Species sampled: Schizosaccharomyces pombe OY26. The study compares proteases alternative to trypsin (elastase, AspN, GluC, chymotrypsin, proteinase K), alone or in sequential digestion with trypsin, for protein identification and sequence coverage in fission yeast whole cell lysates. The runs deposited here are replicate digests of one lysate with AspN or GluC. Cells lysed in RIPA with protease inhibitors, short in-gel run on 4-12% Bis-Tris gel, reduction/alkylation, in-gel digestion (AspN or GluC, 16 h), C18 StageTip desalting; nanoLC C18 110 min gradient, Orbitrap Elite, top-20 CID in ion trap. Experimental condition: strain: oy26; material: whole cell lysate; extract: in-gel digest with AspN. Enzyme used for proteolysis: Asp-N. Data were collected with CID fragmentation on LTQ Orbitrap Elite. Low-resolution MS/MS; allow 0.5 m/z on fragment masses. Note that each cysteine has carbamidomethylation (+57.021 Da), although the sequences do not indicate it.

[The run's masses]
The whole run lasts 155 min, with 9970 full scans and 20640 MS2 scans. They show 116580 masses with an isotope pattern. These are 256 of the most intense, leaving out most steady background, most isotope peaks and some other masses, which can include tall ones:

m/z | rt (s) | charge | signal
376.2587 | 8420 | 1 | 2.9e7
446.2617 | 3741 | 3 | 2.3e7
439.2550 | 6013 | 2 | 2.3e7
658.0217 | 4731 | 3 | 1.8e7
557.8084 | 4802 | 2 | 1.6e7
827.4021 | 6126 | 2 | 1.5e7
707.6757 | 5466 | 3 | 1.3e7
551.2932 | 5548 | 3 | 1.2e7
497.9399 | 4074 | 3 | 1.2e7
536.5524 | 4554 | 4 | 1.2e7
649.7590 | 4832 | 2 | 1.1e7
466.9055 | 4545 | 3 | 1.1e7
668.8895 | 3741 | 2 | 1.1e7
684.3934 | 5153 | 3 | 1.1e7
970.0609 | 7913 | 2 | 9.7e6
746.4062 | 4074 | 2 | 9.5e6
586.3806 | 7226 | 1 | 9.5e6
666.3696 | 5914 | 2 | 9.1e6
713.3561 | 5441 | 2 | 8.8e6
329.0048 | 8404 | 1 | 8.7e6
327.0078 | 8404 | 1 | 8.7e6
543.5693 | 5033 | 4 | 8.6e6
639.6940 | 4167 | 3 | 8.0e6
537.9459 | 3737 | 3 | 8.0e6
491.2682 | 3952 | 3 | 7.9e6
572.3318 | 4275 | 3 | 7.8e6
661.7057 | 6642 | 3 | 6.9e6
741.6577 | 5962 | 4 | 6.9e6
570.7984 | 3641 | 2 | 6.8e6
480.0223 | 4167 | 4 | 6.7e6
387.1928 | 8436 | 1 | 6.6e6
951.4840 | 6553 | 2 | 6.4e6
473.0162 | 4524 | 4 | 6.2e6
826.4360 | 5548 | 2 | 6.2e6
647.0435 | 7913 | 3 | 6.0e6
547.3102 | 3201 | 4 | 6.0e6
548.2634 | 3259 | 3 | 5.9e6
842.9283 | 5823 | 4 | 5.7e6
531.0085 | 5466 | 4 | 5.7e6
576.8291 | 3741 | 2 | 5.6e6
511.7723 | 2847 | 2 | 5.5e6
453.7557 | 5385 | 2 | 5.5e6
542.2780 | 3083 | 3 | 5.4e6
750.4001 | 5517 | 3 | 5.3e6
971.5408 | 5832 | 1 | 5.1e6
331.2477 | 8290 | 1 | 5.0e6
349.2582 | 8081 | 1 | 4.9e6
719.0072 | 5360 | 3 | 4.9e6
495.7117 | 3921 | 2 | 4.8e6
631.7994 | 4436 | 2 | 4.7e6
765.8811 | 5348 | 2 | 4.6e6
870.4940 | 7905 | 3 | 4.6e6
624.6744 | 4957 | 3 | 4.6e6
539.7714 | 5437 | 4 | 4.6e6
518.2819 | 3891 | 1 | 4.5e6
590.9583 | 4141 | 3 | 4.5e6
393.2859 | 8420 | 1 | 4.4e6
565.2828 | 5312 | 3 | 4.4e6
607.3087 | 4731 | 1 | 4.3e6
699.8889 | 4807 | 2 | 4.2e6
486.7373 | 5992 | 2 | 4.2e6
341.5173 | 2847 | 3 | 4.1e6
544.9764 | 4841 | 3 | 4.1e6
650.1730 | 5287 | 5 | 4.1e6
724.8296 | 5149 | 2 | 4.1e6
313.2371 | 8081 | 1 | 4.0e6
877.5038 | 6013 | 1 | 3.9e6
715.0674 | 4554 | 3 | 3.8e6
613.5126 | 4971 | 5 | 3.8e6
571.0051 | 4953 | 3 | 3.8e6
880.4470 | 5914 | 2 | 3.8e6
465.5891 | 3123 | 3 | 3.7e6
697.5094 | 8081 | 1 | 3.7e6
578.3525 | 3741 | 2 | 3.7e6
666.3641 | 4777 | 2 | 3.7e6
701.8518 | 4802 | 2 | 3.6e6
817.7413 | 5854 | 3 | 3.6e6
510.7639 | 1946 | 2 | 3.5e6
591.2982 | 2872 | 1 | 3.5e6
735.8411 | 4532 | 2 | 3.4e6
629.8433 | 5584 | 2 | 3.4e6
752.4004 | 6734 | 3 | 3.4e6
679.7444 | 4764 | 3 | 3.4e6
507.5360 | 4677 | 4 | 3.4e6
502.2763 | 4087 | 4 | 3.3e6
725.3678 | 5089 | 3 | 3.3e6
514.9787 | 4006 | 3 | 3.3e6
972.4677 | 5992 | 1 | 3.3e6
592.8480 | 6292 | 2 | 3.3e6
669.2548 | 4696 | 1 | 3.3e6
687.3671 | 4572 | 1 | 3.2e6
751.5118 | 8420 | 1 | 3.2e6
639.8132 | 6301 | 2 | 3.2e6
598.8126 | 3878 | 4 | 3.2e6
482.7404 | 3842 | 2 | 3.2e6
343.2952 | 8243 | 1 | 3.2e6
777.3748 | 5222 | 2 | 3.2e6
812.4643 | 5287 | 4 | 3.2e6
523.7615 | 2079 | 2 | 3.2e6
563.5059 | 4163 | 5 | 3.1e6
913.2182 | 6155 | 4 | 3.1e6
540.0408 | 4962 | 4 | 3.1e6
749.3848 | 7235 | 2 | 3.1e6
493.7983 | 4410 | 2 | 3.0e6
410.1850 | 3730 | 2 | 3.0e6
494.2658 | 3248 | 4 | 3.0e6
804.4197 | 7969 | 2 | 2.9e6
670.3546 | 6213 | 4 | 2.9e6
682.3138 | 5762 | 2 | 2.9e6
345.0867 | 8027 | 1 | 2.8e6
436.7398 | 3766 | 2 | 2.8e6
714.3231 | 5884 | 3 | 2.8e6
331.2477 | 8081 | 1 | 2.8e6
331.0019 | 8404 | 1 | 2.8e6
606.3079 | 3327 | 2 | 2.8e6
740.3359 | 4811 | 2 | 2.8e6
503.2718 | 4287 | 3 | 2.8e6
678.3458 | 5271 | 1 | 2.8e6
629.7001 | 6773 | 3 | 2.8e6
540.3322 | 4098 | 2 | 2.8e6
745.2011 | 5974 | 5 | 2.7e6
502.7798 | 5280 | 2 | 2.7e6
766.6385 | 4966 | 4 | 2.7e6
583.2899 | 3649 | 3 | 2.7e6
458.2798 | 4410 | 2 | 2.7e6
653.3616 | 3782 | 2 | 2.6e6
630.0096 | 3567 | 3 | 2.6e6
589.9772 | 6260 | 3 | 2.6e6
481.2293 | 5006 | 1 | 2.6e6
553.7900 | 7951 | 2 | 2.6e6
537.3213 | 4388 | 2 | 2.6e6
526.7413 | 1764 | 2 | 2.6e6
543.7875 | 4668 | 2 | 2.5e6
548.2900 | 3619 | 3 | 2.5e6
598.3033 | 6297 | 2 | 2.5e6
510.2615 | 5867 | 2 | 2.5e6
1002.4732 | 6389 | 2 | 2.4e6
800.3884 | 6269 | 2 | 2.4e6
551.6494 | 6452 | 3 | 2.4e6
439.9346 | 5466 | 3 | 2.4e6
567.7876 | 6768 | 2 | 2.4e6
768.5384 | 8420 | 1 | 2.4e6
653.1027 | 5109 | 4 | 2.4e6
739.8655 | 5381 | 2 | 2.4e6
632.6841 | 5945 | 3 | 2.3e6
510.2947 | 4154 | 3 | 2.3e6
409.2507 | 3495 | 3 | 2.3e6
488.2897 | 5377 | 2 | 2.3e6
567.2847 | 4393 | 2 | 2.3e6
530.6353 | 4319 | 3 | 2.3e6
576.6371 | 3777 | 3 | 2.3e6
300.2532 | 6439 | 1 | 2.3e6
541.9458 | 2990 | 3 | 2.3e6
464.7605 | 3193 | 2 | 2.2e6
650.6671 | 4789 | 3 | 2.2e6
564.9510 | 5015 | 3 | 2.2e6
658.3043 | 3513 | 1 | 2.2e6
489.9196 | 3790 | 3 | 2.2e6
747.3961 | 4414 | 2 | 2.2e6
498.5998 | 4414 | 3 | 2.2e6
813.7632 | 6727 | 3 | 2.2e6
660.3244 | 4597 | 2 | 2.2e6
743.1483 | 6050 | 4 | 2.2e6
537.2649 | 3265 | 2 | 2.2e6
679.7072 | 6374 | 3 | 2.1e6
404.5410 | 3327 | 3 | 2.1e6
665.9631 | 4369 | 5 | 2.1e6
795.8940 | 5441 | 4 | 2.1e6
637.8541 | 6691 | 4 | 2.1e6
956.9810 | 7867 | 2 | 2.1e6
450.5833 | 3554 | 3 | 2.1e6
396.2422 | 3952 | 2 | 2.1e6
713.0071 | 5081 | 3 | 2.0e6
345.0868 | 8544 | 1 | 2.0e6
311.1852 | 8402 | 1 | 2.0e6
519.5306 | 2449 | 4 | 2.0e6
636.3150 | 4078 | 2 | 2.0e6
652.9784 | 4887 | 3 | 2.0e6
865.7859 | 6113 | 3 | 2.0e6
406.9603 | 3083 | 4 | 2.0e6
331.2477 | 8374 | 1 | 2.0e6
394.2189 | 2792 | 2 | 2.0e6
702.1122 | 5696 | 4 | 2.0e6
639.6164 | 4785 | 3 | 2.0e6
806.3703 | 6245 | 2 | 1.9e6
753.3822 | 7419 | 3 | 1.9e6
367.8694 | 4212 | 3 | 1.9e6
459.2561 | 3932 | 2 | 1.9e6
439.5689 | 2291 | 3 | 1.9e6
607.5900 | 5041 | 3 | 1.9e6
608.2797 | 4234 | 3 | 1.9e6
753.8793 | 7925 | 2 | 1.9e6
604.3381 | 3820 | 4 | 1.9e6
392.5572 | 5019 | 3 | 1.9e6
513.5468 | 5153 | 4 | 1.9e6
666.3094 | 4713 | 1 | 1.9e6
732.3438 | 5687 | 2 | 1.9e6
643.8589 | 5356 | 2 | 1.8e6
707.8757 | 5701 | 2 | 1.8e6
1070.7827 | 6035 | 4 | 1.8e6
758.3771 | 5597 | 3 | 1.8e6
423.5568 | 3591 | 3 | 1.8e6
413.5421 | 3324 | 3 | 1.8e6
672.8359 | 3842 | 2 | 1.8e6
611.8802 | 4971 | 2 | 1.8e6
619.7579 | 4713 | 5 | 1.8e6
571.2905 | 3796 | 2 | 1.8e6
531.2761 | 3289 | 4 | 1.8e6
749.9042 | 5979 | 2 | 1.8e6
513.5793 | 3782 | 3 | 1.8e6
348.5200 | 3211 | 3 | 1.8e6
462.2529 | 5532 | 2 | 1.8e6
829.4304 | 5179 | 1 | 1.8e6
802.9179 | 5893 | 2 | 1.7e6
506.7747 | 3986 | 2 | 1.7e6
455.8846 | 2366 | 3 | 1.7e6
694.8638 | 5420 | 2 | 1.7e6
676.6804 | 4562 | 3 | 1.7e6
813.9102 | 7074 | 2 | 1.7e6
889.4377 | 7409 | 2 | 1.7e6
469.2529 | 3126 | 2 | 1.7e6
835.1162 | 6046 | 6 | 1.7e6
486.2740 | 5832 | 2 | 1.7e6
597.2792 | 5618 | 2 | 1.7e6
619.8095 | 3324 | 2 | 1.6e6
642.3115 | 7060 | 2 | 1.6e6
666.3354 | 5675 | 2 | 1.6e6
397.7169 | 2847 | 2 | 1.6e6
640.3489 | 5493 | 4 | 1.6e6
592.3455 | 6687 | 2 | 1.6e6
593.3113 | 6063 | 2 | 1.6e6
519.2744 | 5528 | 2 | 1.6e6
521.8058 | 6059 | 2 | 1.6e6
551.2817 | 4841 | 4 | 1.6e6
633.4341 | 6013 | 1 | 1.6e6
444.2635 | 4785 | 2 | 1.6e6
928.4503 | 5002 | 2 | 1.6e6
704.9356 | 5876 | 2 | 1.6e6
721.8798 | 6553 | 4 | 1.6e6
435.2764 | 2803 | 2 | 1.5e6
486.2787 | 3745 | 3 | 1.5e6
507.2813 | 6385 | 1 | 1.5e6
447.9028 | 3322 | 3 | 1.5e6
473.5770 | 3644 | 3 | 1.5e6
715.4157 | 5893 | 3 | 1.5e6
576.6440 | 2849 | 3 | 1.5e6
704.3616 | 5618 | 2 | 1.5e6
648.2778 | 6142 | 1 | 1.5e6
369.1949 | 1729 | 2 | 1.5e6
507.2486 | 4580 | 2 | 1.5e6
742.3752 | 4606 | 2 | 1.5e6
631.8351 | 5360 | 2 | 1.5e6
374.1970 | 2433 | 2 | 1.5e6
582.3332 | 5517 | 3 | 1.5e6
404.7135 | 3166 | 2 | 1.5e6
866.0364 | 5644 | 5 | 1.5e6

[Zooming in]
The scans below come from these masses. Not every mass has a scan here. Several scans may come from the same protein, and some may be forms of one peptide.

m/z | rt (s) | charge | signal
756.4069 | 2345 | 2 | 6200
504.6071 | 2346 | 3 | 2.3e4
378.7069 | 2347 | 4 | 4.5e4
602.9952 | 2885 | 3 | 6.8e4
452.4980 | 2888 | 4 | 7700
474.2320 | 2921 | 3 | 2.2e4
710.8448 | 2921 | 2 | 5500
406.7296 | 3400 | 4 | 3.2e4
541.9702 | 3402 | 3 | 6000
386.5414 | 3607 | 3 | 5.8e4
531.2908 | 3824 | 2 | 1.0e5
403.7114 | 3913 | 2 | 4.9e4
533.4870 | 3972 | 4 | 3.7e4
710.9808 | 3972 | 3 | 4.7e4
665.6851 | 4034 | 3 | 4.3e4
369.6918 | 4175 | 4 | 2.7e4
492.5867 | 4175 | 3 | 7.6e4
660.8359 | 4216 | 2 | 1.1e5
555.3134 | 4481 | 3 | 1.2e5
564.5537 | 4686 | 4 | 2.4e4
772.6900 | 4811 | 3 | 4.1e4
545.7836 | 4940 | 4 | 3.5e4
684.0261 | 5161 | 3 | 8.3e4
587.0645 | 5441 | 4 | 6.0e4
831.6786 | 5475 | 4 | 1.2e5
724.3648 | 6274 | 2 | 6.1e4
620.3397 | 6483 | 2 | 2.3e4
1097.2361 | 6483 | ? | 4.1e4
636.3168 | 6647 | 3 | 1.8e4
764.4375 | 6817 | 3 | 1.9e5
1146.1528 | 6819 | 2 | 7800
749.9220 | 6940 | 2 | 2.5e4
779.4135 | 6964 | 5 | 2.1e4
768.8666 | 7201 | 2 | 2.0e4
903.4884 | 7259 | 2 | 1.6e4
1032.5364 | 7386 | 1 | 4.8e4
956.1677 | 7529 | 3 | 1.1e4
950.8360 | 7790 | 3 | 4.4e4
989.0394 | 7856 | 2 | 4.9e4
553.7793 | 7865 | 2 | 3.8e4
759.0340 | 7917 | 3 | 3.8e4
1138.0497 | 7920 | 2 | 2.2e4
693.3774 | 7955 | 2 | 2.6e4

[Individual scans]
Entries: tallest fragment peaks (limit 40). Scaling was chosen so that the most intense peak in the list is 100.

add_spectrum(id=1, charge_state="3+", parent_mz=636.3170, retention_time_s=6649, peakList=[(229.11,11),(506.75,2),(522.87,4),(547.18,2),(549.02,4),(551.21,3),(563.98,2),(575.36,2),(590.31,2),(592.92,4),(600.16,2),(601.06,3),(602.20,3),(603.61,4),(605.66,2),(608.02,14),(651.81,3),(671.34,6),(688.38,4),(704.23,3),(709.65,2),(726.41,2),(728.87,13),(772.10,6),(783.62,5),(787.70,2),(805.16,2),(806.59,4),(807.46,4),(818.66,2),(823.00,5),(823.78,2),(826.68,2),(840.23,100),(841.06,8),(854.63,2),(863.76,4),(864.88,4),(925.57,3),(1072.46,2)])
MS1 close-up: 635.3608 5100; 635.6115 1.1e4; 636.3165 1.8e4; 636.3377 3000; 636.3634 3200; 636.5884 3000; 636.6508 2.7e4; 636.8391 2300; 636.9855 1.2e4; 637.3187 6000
Ions assigned: 840.23 = b13^2, 229.11 = y2, 783.62 = b12^2, 823.00 = y13^2, 787.70 = y12^2
Sequence: DFACIFGRKFYCIPL [0.90]
Source protein: Probable dihydroorotase (ura2, Q9UTI0)

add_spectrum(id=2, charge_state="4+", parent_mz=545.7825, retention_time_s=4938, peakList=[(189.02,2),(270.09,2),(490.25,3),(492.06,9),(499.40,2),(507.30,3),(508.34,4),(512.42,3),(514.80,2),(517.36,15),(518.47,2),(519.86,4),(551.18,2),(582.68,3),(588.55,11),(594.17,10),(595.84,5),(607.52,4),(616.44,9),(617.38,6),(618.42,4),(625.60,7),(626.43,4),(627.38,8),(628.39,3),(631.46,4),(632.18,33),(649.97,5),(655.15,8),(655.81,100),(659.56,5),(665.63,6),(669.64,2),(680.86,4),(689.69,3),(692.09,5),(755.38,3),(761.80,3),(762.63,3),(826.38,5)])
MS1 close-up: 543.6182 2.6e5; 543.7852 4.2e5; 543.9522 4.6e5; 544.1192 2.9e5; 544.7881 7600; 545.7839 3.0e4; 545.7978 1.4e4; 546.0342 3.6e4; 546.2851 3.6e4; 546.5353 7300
Ions assigned: 655.81 = y15^3, 594.17 = y13^3, 616.44 = y9^2 or b15^3, 627.38 = y4, 628.39 = y4 iso1, 755.38 = y5, 490.25 = y3, 270.09 = b3-18, 189.02 = a2
Sequence: DTALEKYKSYLLQHREW [0.99]
Source protein: Probable 26S proteasome subunit rpt4 (rpt4, O74445)

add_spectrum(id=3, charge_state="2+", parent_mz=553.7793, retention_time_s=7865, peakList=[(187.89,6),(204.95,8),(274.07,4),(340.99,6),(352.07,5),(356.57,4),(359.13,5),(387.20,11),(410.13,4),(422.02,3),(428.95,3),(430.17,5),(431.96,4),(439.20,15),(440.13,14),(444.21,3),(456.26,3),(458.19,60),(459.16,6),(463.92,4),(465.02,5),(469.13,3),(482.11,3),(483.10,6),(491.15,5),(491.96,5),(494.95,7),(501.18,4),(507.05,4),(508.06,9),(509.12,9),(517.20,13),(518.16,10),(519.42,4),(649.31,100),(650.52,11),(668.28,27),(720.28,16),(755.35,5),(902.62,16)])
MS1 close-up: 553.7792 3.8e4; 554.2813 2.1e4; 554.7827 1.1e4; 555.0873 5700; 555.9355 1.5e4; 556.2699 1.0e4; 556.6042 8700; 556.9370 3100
Ions assigned: 649.31 = y5, 458.19 = b5, 668.28 = b7, 902.62 = b9, 720.28 = y6, 439.20 = y3, 387.20 = b4, 204.95 = y1, 459.16 = b5 iso1, 430.17 = a5, 359.13 = a4, 755.35 = b8, 352.07 = y2, 274.07 = b3
Sequence: DTGLAPISFW [0.99]
Source protein: 26S proteasome regulatory subunit 7 homolog (rpt1, O42931)

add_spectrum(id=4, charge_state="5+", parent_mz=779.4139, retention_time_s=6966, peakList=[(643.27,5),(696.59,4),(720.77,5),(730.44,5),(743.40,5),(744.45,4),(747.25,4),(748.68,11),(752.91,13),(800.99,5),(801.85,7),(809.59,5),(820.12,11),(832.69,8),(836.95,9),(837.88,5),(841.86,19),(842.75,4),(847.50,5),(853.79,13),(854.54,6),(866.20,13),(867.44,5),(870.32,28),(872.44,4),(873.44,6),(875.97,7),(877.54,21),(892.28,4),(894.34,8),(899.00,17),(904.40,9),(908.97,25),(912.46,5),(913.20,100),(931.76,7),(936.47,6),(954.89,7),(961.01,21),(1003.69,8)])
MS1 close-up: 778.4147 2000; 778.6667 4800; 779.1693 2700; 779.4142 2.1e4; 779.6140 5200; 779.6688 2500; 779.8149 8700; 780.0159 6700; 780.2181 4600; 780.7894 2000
Ions assigned: 853.79 = y23^3, 820.12 = y22^3
Sequence: DEGDIELLKSYATGPYARELAAIKEDTEAVLKRIN selected as M+1 [0.90]
Source protein: 26S proteasome regulatory subunit 7 homolog (rpt1, O42931)

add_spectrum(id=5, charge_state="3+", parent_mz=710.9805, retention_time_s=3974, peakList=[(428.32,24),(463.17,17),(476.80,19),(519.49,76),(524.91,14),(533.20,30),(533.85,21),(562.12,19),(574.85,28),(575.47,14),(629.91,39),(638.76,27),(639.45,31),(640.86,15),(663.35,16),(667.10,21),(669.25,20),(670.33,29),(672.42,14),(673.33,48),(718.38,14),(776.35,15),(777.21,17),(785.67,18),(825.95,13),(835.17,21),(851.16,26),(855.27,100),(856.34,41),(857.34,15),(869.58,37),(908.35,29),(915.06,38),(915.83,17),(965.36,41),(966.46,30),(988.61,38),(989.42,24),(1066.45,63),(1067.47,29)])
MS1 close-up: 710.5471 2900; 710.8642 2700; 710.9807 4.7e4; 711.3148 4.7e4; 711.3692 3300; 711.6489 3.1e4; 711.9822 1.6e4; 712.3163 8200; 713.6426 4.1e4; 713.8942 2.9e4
Ions assigned: 855.27 = b7, 1066.45 = y10, 856.34 = b7 iso1, 965.36 = y9, 988.61 = b18^2, 915.06 = b17^2, 966.46 = y9 iso1, 533.20 = b9^2, 1067.47 = y10 iso1, 908.35 = y8, 574.85 = b10-18^2, 638.76 = y12^2, 428.32 = b7^2, 835.17 = b16^2, 533.85 = y10^2, 669.25 = b13^2, 476.80 = b8^2, 562.12 = b5 or y4, 785.67 = y14^2 or b15^2, 463.17 = y3, 663.35 = y5, 640.86 = b12^2, 718.38 = b6, 825.95 = b16-18^2
Sequence: DSNNMRHPLTGGGMTVCFH [0.99]
Source protein: Squalene epoxidase erg1 (erg1, Q9C1W3)

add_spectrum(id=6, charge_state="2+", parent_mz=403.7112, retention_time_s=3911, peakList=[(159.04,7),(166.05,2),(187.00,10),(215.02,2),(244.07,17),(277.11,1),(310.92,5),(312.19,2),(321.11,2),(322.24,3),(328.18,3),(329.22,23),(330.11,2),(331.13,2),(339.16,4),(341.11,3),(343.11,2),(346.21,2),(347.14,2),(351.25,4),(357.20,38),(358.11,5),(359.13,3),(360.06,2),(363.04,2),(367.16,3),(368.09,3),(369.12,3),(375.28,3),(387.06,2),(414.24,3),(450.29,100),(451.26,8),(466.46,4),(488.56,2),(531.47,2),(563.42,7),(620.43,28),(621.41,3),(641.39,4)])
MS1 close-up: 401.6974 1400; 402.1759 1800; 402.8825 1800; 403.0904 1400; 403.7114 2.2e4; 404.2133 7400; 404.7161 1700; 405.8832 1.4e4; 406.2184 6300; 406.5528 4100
Ions assigned: 450.29 = y4, 357.20 = b4, 620.43 = y6, 329.22 = a4, 244.07 = b3, 187.00 = b2, 451.26 = y4 iso1, 563.42 = y5, 159.04 = a2, 358.11 = b4 iso1, 641.39 = b7, 339.16 = b4-18, 322.24 = y2, 621.41 = y6 iso1, 414.24 = b5, 375.28 = y3-18
Sequence: DAGLGARF [0.90]

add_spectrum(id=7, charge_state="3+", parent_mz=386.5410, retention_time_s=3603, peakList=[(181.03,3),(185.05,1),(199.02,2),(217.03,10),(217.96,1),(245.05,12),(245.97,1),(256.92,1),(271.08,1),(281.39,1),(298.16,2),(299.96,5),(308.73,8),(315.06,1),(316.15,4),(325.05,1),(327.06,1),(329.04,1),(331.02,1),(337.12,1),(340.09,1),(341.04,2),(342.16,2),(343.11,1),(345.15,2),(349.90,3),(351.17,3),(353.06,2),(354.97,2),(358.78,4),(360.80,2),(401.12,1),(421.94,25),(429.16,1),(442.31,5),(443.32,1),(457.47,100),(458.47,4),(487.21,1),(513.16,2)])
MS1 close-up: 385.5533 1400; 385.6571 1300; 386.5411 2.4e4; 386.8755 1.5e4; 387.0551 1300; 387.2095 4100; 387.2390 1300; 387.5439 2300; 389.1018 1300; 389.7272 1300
Ions assigned: 457.47 = y8^2, 421.94 = y7^2, 245.05 = b2, 217.03 = a2, 442.31 = y4, 299.96 = y5^2, 358.78 = b6^2, 316.15 = b3, 345.15 = y3, 443.32 = y4 iso1
Sequence: DEALMRPGRI [0.99]
Source protein: 26S proteasome regulatory subunit 7 homolog (rpt1, O42931)

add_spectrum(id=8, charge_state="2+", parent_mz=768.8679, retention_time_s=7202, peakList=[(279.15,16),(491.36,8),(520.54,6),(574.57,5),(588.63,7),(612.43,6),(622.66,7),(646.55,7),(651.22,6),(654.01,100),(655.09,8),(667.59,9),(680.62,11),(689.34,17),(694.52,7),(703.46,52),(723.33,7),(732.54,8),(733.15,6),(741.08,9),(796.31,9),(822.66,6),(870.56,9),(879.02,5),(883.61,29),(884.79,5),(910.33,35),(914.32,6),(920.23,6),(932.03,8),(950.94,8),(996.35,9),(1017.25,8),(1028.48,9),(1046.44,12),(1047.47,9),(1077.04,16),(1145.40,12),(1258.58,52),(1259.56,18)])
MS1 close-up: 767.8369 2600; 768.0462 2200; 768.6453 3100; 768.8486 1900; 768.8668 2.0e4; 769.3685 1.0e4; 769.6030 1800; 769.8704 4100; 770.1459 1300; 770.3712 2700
Ions assigned: 654.01 = y10^2 or b5, 703.46 = b11^2, 1258.58 = b10, 883.61 = y7, 1259.56 = b10 iso1, 279.15 = y2, 1145.40 = b9, 1046.44 = y8, 741.08 = b6, 1028.48 = y8-18, 667.59 = y5, 796.31 = y6, 1047.47 = y8 iso1, 491.36 = b4, 1017.25 = b8, 723.33 = b6-18, 520.54 = y4, 884.79 = y7 iso1
Sequence: DDPYYSEFKIFL [0.99]
Source protein: Uncharacterized protein UNK4.17 (SPAC2E11.17, O14082)

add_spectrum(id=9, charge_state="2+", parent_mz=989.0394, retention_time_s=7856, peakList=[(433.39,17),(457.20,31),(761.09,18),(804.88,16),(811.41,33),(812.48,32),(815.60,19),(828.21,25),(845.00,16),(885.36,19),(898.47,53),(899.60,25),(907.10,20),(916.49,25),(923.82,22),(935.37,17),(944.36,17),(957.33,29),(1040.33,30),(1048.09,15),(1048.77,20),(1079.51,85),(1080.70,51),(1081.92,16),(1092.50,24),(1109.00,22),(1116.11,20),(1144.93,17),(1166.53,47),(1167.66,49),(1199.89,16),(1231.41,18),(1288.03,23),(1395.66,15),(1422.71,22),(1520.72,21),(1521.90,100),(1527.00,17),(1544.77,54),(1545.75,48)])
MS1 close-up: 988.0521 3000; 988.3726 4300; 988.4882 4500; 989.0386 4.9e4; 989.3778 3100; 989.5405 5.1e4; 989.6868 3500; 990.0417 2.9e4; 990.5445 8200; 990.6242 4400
Ions assigned: 1079.51 = b9, 898.47 = y9, 1080.70 = b9 iso1, 1166.53 = b10, 811.41 = y8, 457.20 = y4, 899.60 = y9 iso1, 1520.72 = b14, 761.09 = b14^2
Sequence: DAYLLSRFISPSAVPDLL [0.60]
Source protein: Squalene epoxidase erg1 (erg1, Q9C1W3), if the peptide is right

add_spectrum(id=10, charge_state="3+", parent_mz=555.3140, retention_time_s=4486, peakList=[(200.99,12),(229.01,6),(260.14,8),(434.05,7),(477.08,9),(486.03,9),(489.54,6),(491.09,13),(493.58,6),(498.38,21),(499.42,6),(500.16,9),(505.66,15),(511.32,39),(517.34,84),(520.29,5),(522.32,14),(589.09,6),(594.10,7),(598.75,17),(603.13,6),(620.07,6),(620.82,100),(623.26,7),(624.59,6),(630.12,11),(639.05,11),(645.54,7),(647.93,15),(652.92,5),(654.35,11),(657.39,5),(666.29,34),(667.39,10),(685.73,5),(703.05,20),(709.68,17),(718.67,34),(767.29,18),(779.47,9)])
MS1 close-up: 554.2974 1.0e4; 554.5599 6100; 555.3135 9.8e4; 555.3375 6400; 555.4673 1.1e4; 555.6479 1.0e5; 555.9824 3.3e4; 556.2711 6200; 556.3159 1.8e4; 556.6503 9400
Ions assigned: 517.34 = y13^3, 666.29 = y5, 718.67 = y12^2, 703.05 = b12^2, 767.29 = b13^2, 200.99 = a2, 639.05 = b11^2, 654.35 = y11^2, 630.12 = b11-18^2, 667.39 = y5 iso1, 779.47 = y6, 500.16 = b9^2, 260.14 = y2, 645.54 = y11-18^2, 229.01 = b2
Sequence: DLKKLEGTIDYQKL [0.99]
Source protein: Probable 26S proteasome subunit rpt4 (rpt4, O74445)

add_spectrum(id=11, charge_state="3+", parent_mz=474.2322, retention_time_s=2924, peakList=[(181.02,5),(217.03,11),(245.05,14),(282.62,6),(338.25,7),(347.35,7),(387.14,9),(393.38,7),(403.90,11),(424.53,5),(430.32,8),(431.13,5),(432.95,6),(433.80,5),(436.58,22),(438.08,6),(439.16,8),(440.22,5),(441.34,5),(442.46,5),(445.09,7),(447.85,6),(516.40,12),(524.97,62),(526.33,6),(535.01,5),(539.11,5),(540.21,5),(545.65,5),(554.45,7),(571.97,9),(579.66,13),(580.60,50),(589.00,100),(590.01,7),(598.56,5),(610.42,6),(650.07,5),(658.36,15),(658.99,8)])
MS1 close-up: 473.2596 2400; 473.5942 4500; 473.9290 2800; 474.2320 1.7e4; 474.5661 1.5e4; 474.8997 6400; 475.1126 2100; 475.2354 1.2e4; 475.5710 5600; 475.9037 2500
Ions assigned: 589.00 = y9^2, 524.97 = y8^2, 245.05 = b2, 217.03 = a2, 403.90 = y6^2, 347.35 = y5^2
Sequence: DEQNQLEFKRN [0.99]
Source protein: Probable peptide transporter ptr2 (ptr2, Q9P380)

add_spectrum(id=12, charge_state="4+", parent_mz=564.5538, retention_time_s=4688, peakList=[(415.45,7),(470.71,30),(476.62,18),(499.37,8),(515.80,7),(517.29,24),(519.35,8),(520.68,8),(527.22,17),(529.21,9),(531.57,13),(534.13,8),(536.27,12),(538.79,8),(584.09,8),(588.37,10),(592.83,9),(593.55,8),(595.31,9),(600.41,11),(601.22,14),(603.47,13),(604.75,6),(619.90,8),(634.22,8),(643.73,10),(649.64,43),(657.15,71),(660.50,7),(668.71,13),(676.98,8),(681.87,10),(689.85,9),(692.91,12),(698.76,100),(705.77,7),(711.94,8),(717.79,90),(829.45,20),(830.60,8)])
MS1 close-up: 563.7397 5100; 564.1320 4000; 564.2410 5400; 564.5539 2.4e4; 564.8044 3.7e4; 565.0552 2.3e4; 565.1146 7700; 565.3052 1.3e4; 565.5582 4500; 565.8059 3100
Ions assigned: 698.76 = b18^3, 717.79 = b19^3, 657.15 = b12^2, 649.64 = b17^3, 829.45 = y7, 536.27 = y9^2, 595.31 = b5-17, 592.83 = b11^2, 830.60 = y7 iso1, 499.37 = b4, 415.45 = y7^2
Sequence: DRRALIEAATSKNPKFFFGS [0.90]
Source protein: Probable dihydroorotase (ura2, Q9UTI0)

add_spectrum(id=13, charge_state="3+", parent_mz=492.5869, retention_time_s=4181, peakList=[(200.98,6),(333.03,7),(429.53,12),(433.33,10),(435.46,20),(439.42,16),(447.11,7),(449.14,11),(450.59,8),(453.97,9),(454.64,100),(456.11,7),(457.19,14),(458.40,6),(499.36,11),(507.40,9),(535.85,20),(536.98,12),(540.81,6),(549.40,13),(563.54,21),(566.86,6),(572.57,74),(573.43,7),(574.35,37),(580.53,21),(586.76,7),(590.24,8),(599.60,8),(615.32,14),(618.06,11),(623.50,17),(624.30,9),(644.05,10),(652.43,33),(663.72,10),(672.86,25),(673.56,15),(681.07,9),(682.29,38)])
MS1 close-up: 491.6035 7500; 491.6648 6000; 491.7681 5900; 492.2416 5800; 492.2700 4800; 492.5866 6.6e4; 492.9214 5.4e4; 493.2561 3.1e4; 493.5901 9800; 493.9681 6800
Ions assigned: 454.64 = y11^3, 572.57 = y9^2, 652.43 = y10^2, 672.86 = b11^2, 435.46 = y10^3, 681.07 = y11^2, 599.60 = b10^2
Sequence: DGCFSKFRKAFI [0.98]
Source protein: Squalene epoxidase erg1 (erg1, Q9C1W3)

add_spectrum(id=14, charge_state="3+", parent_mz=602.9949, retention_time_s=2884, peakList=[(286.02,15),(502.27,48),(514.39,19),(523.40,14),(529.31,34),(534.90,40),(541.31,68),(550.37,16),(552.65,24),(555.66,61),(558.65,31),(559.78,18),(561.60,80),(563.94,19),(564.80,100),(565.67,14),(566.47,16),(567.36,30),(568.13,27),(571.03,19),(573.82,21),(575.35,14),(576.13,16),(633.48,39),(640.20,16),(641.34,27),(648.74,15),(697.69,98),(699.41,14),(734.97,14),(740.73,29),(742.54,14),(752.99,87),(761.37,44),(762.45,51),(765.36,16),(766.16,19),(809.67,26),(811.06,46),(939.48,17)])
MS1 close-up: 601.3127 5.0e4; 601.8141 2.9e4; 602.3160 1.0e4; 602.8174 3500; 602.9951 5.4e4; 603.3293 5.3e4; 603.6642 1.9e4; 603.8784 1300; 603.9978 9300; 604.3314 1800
Ions assigned: 564.80 = y16^3, 697.69 = y13^2, 541.31 = y15^3, 811.06 = y15^2, 761.37 = y14^2, 633.48 = y12^2, 641.34 = b6, 939.48 = y9, 640.20 = y6, 765.36 = b14^2, 648.74 = b12^2, 286.02 = b3
Sequence: DAVQKVVKGNQKFSSTA [0.99]
Source protein: 26S proteasome regulatory subunit 7 homolog (rpt1, O42931)

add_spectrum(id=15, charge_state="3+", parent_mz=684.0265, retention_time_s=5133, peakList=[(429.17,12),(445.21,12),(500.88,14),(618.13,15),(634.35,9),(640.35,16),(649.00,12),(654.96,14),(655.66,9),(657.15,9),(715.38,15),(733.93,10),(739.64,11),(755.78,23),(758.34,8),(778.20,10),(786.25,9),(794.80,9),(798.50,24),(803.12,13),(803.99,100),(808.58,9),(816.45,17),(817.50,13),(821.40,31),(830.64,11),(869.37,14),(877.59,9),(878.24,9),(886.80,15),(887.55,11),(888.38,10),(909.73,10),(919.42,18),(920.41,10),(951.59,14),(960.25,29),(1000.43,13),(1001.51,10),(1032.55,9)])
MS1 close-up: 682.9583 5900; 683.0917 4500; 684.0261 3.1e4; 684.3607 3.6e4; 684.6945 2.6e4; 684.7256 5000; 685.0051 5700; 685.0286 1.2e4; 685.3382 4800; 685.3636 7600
Ions assigned: 821.40 = y15-18^2 or y15-17^2, 960.25 = b17^2, 919.42 = b8, 816.45 = y7, 886.80 = y16^2, 618.13 = b11^2, 715.38 = y6, 445.21 = y4, 887.55 = y8, 920.41 = b8 iso1, 909.73 = b16^2, 1032.55 = b9
Sequence: DYLGQTKIIMATNRPDTL [0.99]
Source protein: Probable 26S proteasome subunit rpt4 (rpt4, O74445)

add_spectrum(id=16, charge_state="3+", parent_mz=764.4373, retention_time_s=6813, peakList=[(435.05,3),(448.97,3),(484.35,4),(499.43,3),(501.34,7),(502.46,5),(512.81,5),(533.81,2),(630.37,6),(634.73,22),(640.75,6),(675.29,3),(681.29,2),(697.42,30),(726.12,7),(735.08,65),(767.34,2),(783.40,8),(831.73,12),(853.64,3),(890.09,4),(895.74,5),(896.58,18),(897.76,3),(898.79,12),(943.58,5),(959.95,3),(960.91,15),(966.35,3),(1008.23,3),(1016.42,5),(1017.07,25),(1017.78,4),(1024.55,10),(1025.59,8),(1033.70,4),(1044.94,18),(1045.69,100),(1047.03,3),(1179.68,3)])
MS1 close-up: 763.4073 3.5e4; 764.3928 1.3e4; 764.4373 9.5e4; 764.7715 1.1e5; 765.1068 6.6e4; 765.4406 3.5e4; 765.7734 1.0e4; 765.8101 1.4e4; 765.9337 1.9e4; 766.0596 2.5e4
Ions assigned: 735.08 = b21^3, 697.42 = b20^3, 1017.07 = b19^2, 896.58 = b8, 1044.94 = b20^2, 831.73 = b16^2, 1024.55 = b9, 783.40 = b7, 1025.59 = b9 iso1, 501.34 = y5, 630.37 = y6, 512.81 = b9^2, 943.58 = y9, 897.76 = b8 iso1, 959.95 = b18^2
Sequence: DRIVGELLQPGGIEALEKIGIA [0.90]
Source protein: Squalene epoxidase erg1 (erg1, Q9C1W3)

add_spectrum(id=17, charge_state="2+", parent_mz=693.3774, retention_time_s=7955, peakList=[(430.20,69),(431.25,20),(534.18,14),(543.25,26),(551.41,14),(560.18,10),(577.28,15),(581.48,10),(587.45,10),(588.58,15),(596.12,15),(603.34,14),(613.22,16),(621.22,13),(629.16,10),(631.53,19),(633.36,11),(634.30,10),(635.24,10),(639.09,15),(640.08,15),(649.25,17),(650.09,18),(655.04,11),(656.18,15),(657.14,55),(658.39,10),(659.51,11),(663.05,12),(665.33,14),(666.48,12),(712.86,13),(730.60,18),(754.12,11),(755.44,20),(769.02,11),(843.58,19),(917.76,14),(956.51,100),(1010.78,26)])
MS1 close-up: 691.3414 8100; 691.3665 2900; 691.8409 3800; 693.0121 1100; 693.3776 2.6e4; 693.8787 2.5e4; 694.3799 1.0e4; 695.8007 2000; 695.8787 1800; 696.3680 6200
Ions assigned: 956.51 = b9, 430.20 = y3, 543.25 = y4, 755.44 = y6, 431.25 = y3 iso1, 843.58 = b8, 613.22 = b6-18, 656.18 = y5, 560.18 = b5
Sequence: DLFPSAVLIPQW [0.99]
Source protein: Uncharacterized protein C17C9.11c (SPAC17C9.11c, Q10483)

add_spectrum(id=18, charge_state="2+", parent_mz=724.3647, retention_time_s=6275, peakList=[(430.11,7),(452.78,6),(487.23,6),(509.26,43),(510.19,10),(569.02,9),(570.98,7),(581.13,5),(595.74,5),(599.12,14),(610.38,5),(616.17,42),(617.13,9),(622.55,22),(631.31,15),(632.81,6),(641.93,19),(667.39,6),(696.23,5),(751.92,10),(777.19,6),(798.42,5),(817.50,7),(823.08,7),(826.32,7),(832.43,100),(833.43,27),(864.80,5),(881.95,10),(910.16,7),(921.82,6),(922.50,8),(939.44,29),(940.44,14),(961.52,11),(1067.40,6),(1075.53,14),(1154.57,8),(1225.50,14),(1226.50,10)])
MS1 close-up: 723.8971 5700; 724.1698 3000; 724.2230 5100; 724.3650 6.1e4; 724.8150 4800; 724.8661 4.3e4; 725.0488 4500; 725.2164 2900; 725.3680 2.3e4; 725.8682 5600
Ions assigned: 832.43 = y8, 509.26 = y5, 616.17 = b5, 939.44 = b8, 833.43 = y8 iso1, 641.93 = b12^2, 631.31 = y11^2, 1225.50 = b11, 599.12 = b5-17, 940.44 = b8 iso1, 1075.53 = y10, 961.52 = y9, 1226.50 = b11 iso1, 510.19 = y5 iso1, 617.13 = b5 iso1, 1154.57 = b10, 826.32 = b7, 487.23 = b4, 1067.40 = b9, 696.23 = b6-17, 798.42 = a7
Sequence: DAWNEPLLKSAGF [0.99]
Source protein: Uncharacterized alpha-1,2-galactosyltransferase C8D2.17 (pi048, O13640)

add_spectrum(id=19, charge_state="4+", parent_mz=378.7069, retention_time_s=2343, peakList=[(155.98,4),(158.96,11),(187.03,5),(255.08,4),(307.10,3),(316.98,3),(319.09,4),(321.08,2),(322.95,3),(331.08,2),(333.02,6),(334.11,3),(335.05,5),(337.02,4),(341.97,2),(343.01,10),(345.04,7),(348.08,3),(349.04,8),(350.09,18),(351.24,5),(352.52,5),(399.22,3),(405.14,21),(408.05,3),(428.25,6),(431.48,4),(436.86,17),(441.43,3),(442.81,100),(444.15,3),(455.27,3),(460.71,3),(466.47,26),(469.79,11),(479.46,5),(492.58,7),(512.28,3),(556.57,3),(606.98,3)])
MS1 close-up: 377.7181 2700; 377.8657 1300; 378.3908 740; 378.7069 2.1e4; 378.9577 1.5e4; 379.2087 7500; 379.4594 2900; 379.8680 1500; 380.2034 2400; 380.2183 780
Ions assigned: 442.81 = y11^3, 466.47 = y12^3, 405.14 = y10^3, 158.96 = a2, 187.03 = b2, 155.98 = y1, 255.08 = y2, 606.98 = y10^2
Sequence: DALTKKDVEKEVH [0.99]
Source protein: Probable peptide transporter ptr2 (ptr2, Q9P380)

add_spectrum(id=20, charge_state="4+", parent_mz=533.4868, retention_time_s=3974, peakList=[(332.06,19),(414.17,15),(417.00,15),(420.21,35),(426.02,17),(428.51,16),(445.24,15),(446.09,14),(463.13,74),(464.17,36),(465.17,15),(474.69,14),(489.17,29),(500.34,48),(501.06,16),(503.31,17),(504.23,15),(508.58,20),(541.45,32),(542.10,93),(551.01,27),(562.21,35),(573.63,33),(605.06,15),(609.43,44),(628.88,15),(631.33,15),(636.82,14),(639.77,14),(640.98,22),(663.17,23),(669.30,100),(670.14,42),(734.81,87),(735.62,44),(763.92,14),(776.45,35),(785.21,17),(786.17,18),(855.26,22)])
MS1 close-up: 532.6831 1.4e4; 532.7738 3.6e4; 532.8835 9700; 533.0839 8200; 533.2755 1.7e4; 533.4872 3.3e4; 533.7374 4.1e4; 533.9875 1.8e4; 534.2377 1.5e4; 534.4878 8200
Same neutral mass as scan 5, in a different charge state and at about the same time. The peaks in common include scan 5's b7, b12^2, b13^2, y3 and y5.
Ions assigned: 669.30 = b13^2, 734.81 = b14^2, 463.13 = y3, 562.21 = y4 or b5, 663.17 = y5, 640.98 = b12^2, 855.26 = b7, 785.21 = y14^2 or b15^2, 414.17 = b4-17
Sequence: DSNNMRHPLTGGGMTVCFH [0.90]
Source protein: Squalene epoxidase erg1 (erg1, Q9C1W3)

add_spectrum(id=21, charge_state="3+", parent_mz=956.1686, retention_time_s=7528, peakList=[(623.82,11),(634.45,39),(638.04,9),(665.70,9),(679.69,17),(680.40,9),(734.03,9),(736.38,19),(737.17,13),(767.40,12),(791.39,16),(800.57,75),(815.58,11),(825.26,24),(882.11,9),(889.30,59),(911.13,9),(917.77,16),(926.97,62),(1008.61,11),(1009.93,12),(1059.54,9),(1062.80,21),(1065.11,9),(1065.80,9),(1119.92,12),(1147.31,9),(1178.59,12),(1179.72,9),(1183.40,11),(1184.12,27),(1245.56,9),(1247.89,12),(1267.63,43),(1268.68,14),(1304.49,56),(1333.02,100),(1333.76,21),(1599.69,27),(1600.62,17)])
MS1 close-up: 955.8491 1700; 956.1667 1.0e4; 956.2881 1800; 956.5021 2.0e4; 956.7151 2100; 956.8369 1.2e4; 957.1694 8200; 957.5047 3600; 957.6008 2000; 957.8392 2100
Compared with scan 16, the neutral mass is about 575.19 Da heavier. Shifted by that mass, divided by the ion's charge: that scan's b9 to 1599.69 (b14 here), b9^2 to 800.57 (b14^2 here), b18^2 to 1247.89 (b23^2 here), b19^2 to 1304.49 (b24^2 here), b20^2 to 1333.02 (b25^2 here).
Ions assigned: 1333.02 = b25^2, 800.57 = b14^2, 926.97 = b26^3, 1304.49 = b24^2, 1267.63 = y13, 634.45 = y13^2, 1599.69 = b14, 1062.80 = b20^2, 736.38 = b13^2, 1600.62 = b14 iso1, 1268.68 = y13 iso1, 1247.89 = b23^2, 1183.40 = b22^2, 1059.54 = b9, 1245.56 = b11
Sequence: DM(ox)SEPDRIVGELLQPGGIEALEKIGIA [0.90]
Source protein: Squalene epoxidase erg1 (erg1, Q9C1W3)

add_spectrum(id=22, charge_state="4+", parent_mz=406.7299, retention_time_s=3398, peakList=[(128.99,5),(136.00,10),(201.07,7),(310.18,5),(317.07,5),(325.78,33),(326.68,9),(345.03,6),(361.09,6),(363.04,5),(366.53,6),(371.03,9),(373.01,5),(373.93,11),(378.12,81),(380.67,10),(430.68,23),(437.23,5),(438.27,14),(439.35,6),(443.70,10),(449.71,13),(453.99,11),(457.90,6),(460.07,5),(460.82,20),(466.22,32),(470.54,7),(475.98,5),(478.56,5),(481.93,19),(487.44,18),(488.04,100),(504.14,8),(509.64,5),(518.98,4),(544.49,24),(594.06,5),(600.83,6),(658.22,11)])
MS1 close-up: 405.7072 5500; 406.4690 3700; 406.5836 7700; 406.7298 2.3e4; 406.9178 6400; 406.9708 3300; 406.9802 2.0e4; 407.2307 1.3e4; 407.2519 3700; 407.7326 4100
Ions assigned: 488.04 = b8^2, 325.78 = b8^3 or y5^2, 466.22 = y11^3, 544.49 = b9^2, 430.68 = b7^2, 481.93 = b12^3, 438.27 = y3, 658.22 = b11^2, 136.00 = Imm-Y, 201.07 = a2, 439.35 = y3 iso1, 594.06 = b10^2, 310.18 = y2
Sequence: DLRFGNRDLVKKY [0.99]
Source protein: Probable 26S proteasome subunit rpt4 (rpt4, O74445)

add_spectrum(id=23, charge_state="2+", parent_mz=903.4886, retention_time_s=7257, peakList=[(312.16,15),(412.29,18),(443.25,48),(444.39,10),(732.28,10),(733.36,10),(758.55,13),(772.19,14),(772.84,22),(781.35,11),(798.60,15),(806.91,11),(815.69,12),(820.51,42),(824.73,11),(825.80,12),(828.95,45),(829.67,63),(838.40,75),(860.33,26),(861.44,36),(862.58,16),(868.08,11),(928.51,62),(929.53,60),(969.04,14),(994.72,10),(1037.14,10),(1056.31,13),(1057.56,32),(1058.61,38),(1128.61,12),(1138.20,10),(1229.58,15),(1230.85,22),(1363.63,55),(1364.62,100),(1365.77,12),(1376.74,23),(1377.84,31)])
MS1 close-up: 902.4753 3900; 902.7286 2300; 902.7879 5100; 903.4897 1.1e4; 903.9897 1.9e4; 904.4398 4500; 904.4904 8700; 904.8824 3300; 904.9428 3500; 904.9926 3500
Ions assigned: 838.40 = b15^2, 928.51 = y8, 1363.63 = b12, 443.25 = y4, 1057.56 = y9, 860.33 = b8-18, 1376.74 = y12, 1229.58 = y11, 1128.61 = y10, 781.35 = b14^2, 444.39 = y4 iso1, 732.28 = b7-17
Sequence: DNTVFTAEPKFLPTLL [0.99]
Source protein: Probable dihydroorotase (ura2, Q9UTI0)

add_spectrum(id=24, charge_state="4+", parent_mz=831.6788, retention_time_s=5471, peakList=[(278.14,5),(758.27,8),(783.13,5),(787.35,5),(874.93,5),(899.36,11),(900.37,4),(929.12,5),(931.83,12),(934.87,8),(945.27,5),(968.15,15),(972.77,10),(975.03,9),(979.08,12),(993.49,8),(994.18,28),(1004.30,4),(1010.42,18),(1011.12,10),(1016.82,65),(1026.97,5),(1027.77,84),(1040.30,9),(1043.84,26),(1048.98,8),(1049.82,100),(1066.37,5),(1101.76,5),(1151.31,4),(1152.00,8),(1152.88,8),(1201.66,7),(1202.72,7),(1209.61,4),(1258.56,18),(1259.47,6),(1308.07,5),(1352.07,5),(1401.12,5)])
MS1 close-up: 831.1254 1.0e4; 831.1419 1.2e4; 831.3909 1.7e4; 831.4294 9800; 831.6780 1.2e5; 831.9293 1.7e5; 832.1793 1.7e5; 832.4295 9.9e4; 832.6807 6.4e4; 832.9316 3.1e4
Ions assigned: 1016.82 = b20^2, 1010.42 = b29-18^3 or y18-17^2, 968.15 = b19^2, 931.83 = y26^3, 972.77 = b28-18^3, 975.03 = y17^2, 1201.66 = b12, 1202.72 = b12 iso1, 874.93 = b25^3, 278.14 = y2, 1066.37 = b21^2
Sequence: DETGEVITGVVTSSKKSESPVEYKAPLTIVC [0.90]
Source protein: Squalene epoxidase erg1 (erg1, Q9C1W3)

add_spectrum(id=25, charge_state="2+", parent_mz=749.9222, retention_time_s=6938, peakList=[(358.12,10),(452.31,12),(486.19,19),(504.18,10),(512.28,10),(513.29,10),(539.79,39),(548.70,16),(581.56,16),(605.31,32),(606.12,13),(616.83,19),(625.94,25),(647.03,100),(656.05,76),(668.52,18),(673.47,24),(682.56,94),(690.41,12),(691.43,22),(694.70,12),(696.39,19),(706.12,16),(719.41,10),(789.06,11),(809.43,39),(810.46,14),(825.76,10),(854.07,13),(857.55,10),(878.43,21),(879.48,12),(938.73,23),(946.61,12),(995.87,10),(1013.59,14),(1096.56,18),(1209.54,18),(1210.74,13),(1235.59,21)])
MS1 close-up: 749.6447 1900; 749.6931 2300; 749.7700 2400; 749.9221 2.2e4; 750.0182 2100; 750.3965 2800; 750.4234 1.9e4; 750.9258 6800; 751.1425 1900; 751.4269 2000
Ions assigned: 647.03 = b12-18^2, 656.05 = b12^2, 809.43 = b7, 539.79 = b10-18^2, 605.31 = b11^2, 691.43 = b13^2, 486.19 = b4, 696.39 = b6, 1209.54 = b11, 1096.56 = b10, 810.46 = b7 iso1, 1013.59 = y10, 1210.74 = b11 iso1, 690.41 = y7, 358.12 = b3
Sequence: DELKPLIESALTAV [0.99]
Source protein: Large ribosomal subunit protein uL1m (mrpl1, Q9P6M9)

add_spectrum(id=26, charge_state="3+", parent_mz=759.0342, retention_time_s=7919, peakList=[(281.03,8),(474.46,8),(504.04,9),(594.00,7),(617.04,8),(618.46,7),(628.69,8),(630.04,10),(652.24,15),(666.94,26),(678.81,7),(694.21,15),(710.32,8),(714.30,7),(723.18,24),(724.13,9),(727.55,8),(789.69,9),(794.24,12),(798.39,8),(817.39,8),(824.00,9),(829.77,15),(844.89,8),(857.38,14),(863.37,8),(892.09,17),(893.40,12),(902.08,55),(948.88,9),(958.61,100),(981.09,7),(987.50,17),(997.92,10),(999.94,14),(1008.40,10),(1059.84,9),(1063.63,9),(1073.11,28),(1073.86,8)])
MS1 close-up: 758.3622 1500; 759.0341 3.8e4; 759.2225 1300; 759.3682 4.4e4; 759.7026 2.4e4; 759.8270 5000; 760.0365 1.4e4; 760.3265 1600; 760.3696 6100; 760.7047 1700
Ions assigned: 902.08 = y15^2, 723.18 = y12^2, 1008.40 = b19^2, 1063.63 = b20-18^2, 474.46 = y4
Sequence: DDGAGGDNEVQRTMLELITQL [0.90]
Source protein: 26S proteasome regulatory subunit 7 homolog (rpt1, O42931)

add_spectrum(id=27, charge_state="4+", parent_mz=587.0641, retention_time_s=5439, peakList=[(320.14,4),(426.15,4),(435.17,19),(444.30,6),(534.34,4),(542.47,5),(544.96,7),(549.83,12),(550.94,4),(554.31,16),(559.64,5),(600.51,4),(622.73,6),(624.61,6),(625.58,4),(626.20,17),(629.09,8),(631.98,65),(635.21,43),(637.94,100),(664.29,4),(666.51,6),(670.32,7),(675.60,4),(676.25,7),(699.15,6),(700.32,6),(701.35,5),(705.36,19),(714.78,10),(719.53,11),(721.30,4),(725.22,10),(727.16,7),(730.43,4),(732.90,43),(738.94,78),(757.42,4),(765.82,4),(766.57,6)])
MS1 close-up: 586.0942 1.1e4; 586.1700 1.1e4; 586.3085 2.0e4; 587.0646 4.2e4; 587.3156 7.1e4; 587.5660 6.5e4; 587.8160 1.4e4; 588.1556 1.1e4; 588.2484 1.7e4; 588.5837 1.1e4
Ions assigned: 637.94 = y17^3, 738.94 = b20^3, 705.36 = b19^3, 435.17 = b4, 725.22 = y19^3, 444.30 = y4, 320.14 = b3, 730.43 = b13^2
Sequence: DGFDPRGNIKVLFATNRPNTL [0.99]
Source protein: 26S proteasome regulatory subunit 7 homolog (rpt1, O42931)

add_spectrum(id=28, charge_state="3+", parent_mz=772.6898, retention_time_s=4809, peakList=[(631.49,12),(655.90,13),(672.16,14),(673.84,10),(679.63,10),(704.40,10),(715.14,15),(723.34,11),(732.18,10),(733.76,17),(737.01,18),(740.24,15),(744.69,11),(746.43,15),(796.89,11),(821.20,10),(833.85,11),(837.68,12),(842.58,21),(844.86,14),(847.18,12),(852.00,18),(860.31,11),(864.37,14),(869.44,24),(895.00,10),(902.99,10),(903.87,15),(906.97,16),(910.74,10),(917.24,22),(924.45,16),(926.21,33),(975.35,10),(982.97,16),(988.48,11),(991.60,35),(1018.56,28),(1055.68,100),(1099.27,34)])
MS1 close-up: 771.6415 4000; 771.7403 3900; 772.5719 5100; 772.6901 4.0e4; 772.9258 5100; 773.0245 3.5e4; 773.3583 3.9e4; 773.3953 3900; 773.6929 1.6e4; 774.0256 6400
Ions assigned: 1055.68 = b18^2, 991.60 = b17^2, 1099.27 = b19^2, 926.21 = b16^2, 869.44 = b15^2, 740.24 = b13^2
Sequence: DESQYNLEKATAEEEIMKST [0.90]
Source protein: Probable peptide transporter ptr2 (ptr2, Q9P380)

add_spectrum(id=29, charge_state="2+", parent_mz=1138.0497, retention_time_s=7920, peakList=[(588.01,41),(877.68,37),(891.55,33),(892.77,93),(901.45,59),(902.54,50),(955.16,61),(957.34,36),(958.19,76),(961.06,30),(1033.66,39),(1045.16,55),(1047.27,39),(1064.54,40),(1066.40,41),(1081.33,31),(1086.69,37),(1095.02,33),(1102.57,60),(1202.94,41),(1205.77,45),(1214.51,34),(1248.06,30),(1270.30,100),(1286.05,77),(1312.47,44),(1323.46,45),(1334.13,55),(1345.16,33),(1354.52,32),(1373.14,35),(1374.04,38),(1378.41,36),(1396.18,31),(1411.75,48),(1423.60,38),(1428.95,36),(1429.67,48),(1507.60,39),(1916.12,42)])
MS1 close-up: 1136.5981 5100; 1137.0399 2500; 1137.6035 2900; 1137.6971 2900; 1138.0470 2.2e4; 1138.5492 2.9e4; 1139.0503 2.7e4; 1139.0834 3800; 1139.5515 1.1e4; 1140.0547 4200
Ions assigned: 958.19 = b18^2, 588.01 = b7, 1214.51 = b12
Sequence: DDGAGGDNEVQRTMLELITQL [0.40]; else SVTSHYINSSLKIYGSNEFE [0.05]
Source protein: 26S proteasome regulatory subunit 7 homolog (rpt1, O42931), if the peptide is right

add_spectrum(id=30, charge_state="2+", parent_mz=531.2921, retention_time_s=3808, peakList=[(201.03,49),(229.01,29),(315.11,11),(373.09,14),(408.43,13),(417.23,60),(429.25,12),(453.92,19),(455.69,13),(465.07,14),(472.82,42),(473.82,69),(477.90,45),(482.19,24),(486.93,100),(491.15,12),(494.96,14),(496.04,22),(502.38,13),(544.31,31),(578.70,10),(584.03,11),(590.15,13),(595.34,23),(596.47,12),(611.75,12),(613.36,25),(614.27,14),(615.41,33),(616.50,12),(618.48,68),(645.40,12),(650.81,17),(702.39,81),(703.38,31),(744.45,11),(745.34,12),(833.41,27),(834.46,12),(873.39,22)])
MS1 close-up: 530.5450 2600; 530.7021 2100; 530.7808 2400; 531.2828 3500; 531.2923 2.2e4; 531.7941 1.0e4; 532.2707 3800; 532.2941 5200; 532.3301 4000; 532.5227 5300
Ions assigned: 486.93 = b9^2, 702.39 = y7, 473.82 = y9^2, 417.23 = y8^2, 201.03 = a2, 615.41 = y6, 703.38 = y7 iso1, 544.31 = y5, 229.01 = b2, 833.41 = y8, 873.39 = b8, 616.50 = y6 iso1, 745.34 = b7, 834.46 = y8 iso1
Sequence: DLMSAARKVA [0.99]
Source protein: Probable 26S proteasome subunit rpt4 (rpt4, O74445)

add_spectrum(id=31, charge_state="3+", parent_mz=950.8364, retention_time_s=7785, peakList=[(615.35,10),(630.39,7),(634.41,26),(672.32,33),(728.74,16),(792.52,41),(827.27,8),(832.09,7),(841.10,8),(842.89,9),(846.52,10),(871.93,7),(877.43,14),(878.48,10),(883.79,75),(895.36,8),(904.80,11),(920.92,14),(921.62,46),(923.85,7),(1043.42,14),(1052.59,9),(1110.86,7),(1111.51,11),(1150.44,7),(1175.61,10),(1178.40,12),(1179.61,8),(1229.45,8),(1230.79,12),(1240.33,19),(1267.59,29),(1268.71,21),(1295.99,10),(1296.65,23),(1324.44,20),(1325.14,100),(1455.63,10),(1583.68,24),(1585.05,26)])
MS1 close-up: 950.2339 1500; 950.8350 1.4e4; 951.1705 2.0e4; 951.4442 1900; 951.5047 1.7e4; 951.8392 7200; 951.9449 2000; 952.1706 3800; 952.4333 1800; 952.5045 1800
Compared with scan 21, this peptide measures about 16.00 Da lighter. Recurring here: that scan's y13 and y13^2. Moved by the same mass, divided by the ion's charge: scan 21's b9 to 1043.42, b11 to 1229.45, b13^2 to 728.74, b14 to 1583.68, b14^2 to 792.52.
Ions assigned: 1325.14 = b25^2, 883.79 = b25^3, 921.62 = b26^3, 792.52 = b14^2, 672.32 = b12^2, 1267.59 = y13, 634.41 = y13^2, 1583.68 = b14, 1296.65 = b24^2, 1268.71 = y13 iso1, 728.74 = b13^2, 1043.42 = b9, 1230.79 = b23-18^2, 904.80 = y18^2, 1111.51 = b21^2, 1175.61 = b22^2, 1455.63 = b13, 615.35 = b11^2, 1229.45 = b11, 841.10 = b15^2, 832.09 = b15-18^2, 630.39 = y6
Sequence: DMSEPDRIVGELLQPGGIEALEKIGIA [0.90]
Source protein: Squalene epoxidase erg1 (erg1, Q9C1W3)

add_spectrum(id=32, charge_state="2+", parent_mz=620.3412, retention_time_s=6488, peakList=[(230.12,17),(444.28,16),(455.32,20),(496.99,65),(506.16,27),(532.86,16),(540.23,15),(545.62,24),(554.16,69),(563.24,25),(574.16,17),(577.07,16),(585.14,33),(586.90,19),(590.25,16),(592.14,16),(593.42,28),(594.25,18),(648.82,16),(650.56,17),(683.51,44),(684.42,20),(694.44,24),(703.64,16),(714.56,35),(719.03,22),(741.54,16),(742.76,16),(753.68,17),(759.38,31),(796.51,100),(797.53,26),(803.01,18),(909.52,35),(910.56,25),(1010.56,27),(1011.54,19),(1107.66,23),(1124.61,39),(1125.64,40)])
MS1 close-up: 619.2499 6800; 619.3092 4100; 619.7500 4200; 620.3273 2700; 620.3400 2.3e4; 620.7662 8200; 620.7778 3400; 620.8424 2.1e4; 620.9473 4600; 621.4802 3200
Ions assigned: 796.51 = b7, 683.51 = b6, 1124.61 = y10, 909.52 = b8, 1010.56 = b9, 797.53 = b7 iso1, 910.56 = b8 iso1, 1107.66 = y10-17 or b10-17, 455.32 = b8^2, 684.42 = b6 iso1, 1011.54 = b9 iso1, 230.12 = y2, 444.28 = y4
Sequence: DHFLGLILTNP [0.95]
Source protein: Squalene epoxidase erg1 (erg1, Q9C1W3)

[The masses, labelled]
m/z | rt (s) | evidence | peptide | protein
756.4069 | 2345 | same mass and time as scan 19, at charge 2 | DALTKKDVEKEVH | ptr2
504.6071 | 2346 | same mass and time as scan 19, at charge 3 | DALTKKDVEKEVH | ptr2
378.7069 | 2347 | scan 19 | DALTKKDVEKEVH | ptr2
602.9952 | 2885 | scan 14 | DAVQKVVKGNQKFSSTA | rpt1
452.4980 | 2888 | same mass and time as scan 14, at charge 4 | DAVQKVVKGNQKFSSTA | rpt1
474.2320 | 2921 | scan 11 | DEQNQLEFKRN | ptr2
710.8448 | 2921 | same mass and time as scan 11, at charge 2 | DEQNQLEFKRN | ptr2
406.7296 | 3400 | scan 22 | DLRFGNRDLVKKY | rpt4
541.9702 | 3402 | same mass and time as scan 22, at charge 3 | DLRFGNRDLVKKY | rpt4
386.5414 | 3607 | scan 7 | DEALMRPGRI | rpt1
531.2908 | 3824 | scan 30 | DLMSAARKVA | rpt4
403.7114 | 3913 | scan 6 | DAGLGARF | -
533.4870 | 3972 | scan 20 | DSNNMRHPLTGGGMTVCFH | erg1
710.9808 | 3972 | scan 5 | DSNNMRHPLTGGGMTVCFH | erg1
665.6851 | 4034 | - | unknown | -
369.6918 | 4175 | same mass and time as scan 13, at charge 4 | DGCFSKFRKAFI | erg1
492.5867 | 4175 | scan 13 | DGCFSKFRKAFI | erg1
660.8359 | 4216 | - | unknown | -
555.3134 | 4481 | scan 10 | DLKKLEGTIDYQKL | rpt4
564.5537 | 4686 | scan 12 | DRRALIEAATSKNPKFFFGS | ura2
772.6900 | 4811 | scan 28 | DESQYNLEKATAEEEIMKST | ptr2
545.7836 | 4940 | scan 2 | DTALEKYKSYLLQHREW | rpt4
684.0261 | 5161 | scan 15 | DYLGQTKIIMATNRPDTL | rpt4
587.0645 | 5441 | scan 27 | DGFDPRGNIKVLFATNRPNTL | rpt1
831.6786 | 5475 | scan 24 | DETGEVITGVVTSSKKSESPVEYKAPLTIVC | erg1
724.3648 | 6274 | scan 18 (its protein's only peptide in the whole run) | DAWNEPLLKSAGF | pi048 (rests on one peptide)
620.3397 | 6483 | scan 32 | DHFLGLILTNP | erg1
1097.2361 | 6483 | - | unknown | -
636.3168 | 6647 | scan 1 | DFACIFGRKFYCIPL | ura2
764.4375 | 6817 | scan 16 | DRIVGELLQPGGIEALEKIGIA | erg1
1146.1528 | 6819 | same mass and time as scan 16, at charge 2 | DRIVGELLQPGGIEALEKIGIA | erg1
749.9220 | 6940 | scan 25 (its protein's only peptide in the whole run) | DELKPLIESALTAV | mrpl1 (rests on one peptide)
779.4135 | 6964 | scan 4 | DEGDIELLKSYATGPYARELAAIKEDTEAVLKRIN selected as M+1 | rpt1
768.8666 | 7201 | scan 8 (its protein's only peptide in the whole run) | DDPYYSEFKIFL | SPAC2E11.17 (rests on one peptide)
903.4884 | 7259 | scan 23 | DNTVFTAEPKFLPTLL | ura2
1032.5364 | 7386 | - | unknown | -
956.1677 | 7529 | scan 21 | DM(ox)SEPDRIVGELLQPGGIEALEKIGIA | erg1
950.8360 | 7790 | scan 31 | DMSEPDRIVGELLQPGGIEALEKIGIA | erg1
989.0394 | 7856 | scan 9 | DAYLLSRFISPSAVPDLL (uncertain) | erg1, if the peptide is right
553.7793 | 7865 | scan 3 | DTGLAPISFW | rpt1
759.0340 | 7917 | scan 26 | DDGAGGDNEVQRTMLELITQL | rpt1
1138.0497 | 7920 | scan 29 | DDGAGGDNEVQRTMLELITQL (only a guess) | rpt1, if the peptide is right
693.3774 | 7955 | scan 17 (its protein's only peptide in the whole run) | DLFPSAVLIPQW | SPAC17C9.11c (rests on one peptide)

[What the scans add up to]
- Scans 1, 12 and 23: 3 peptides of Probable dihydroorotase (ura2, Q9UTI0). These scans cover residues 140-155, 220-239 and 283-297 of its 337 residues.
- Scans 2, 10, 15, 22 and 30: 5 peptides of Probable 26S proteasome subunit rpt4 (rpt4, O74445). These scans cover residues 5-21, 27-39, 267-284 and 365-388 of its 388 residues.
- Scans 3, 4, 7, 14, 26 and 27: 6 peptides of 26S proteasome regulatory subunit 7 homolog (rpt1, O42931). These scans cover residues 28-62, 71-80, 290-341 and 415-431 of its 438 residues. Scan 29 may belong here too.
- Scans 5, 13, 16, 20, 21, 24, 31 and 32: 6 peptides of Squalene epoxidase erg1 (erg1, Q9C1W3). These scans cover residues 37-63, 136-178, 186-196 and 293-311 of its 457 residues. Scan 9 may belong here too.
- Scans 11, 19 and 28: 3 peptides of Probable peptide transporter ptr2 (ptr2, Q9P380). These scans cover residues 569-592 and 599-618 of its 618 residues.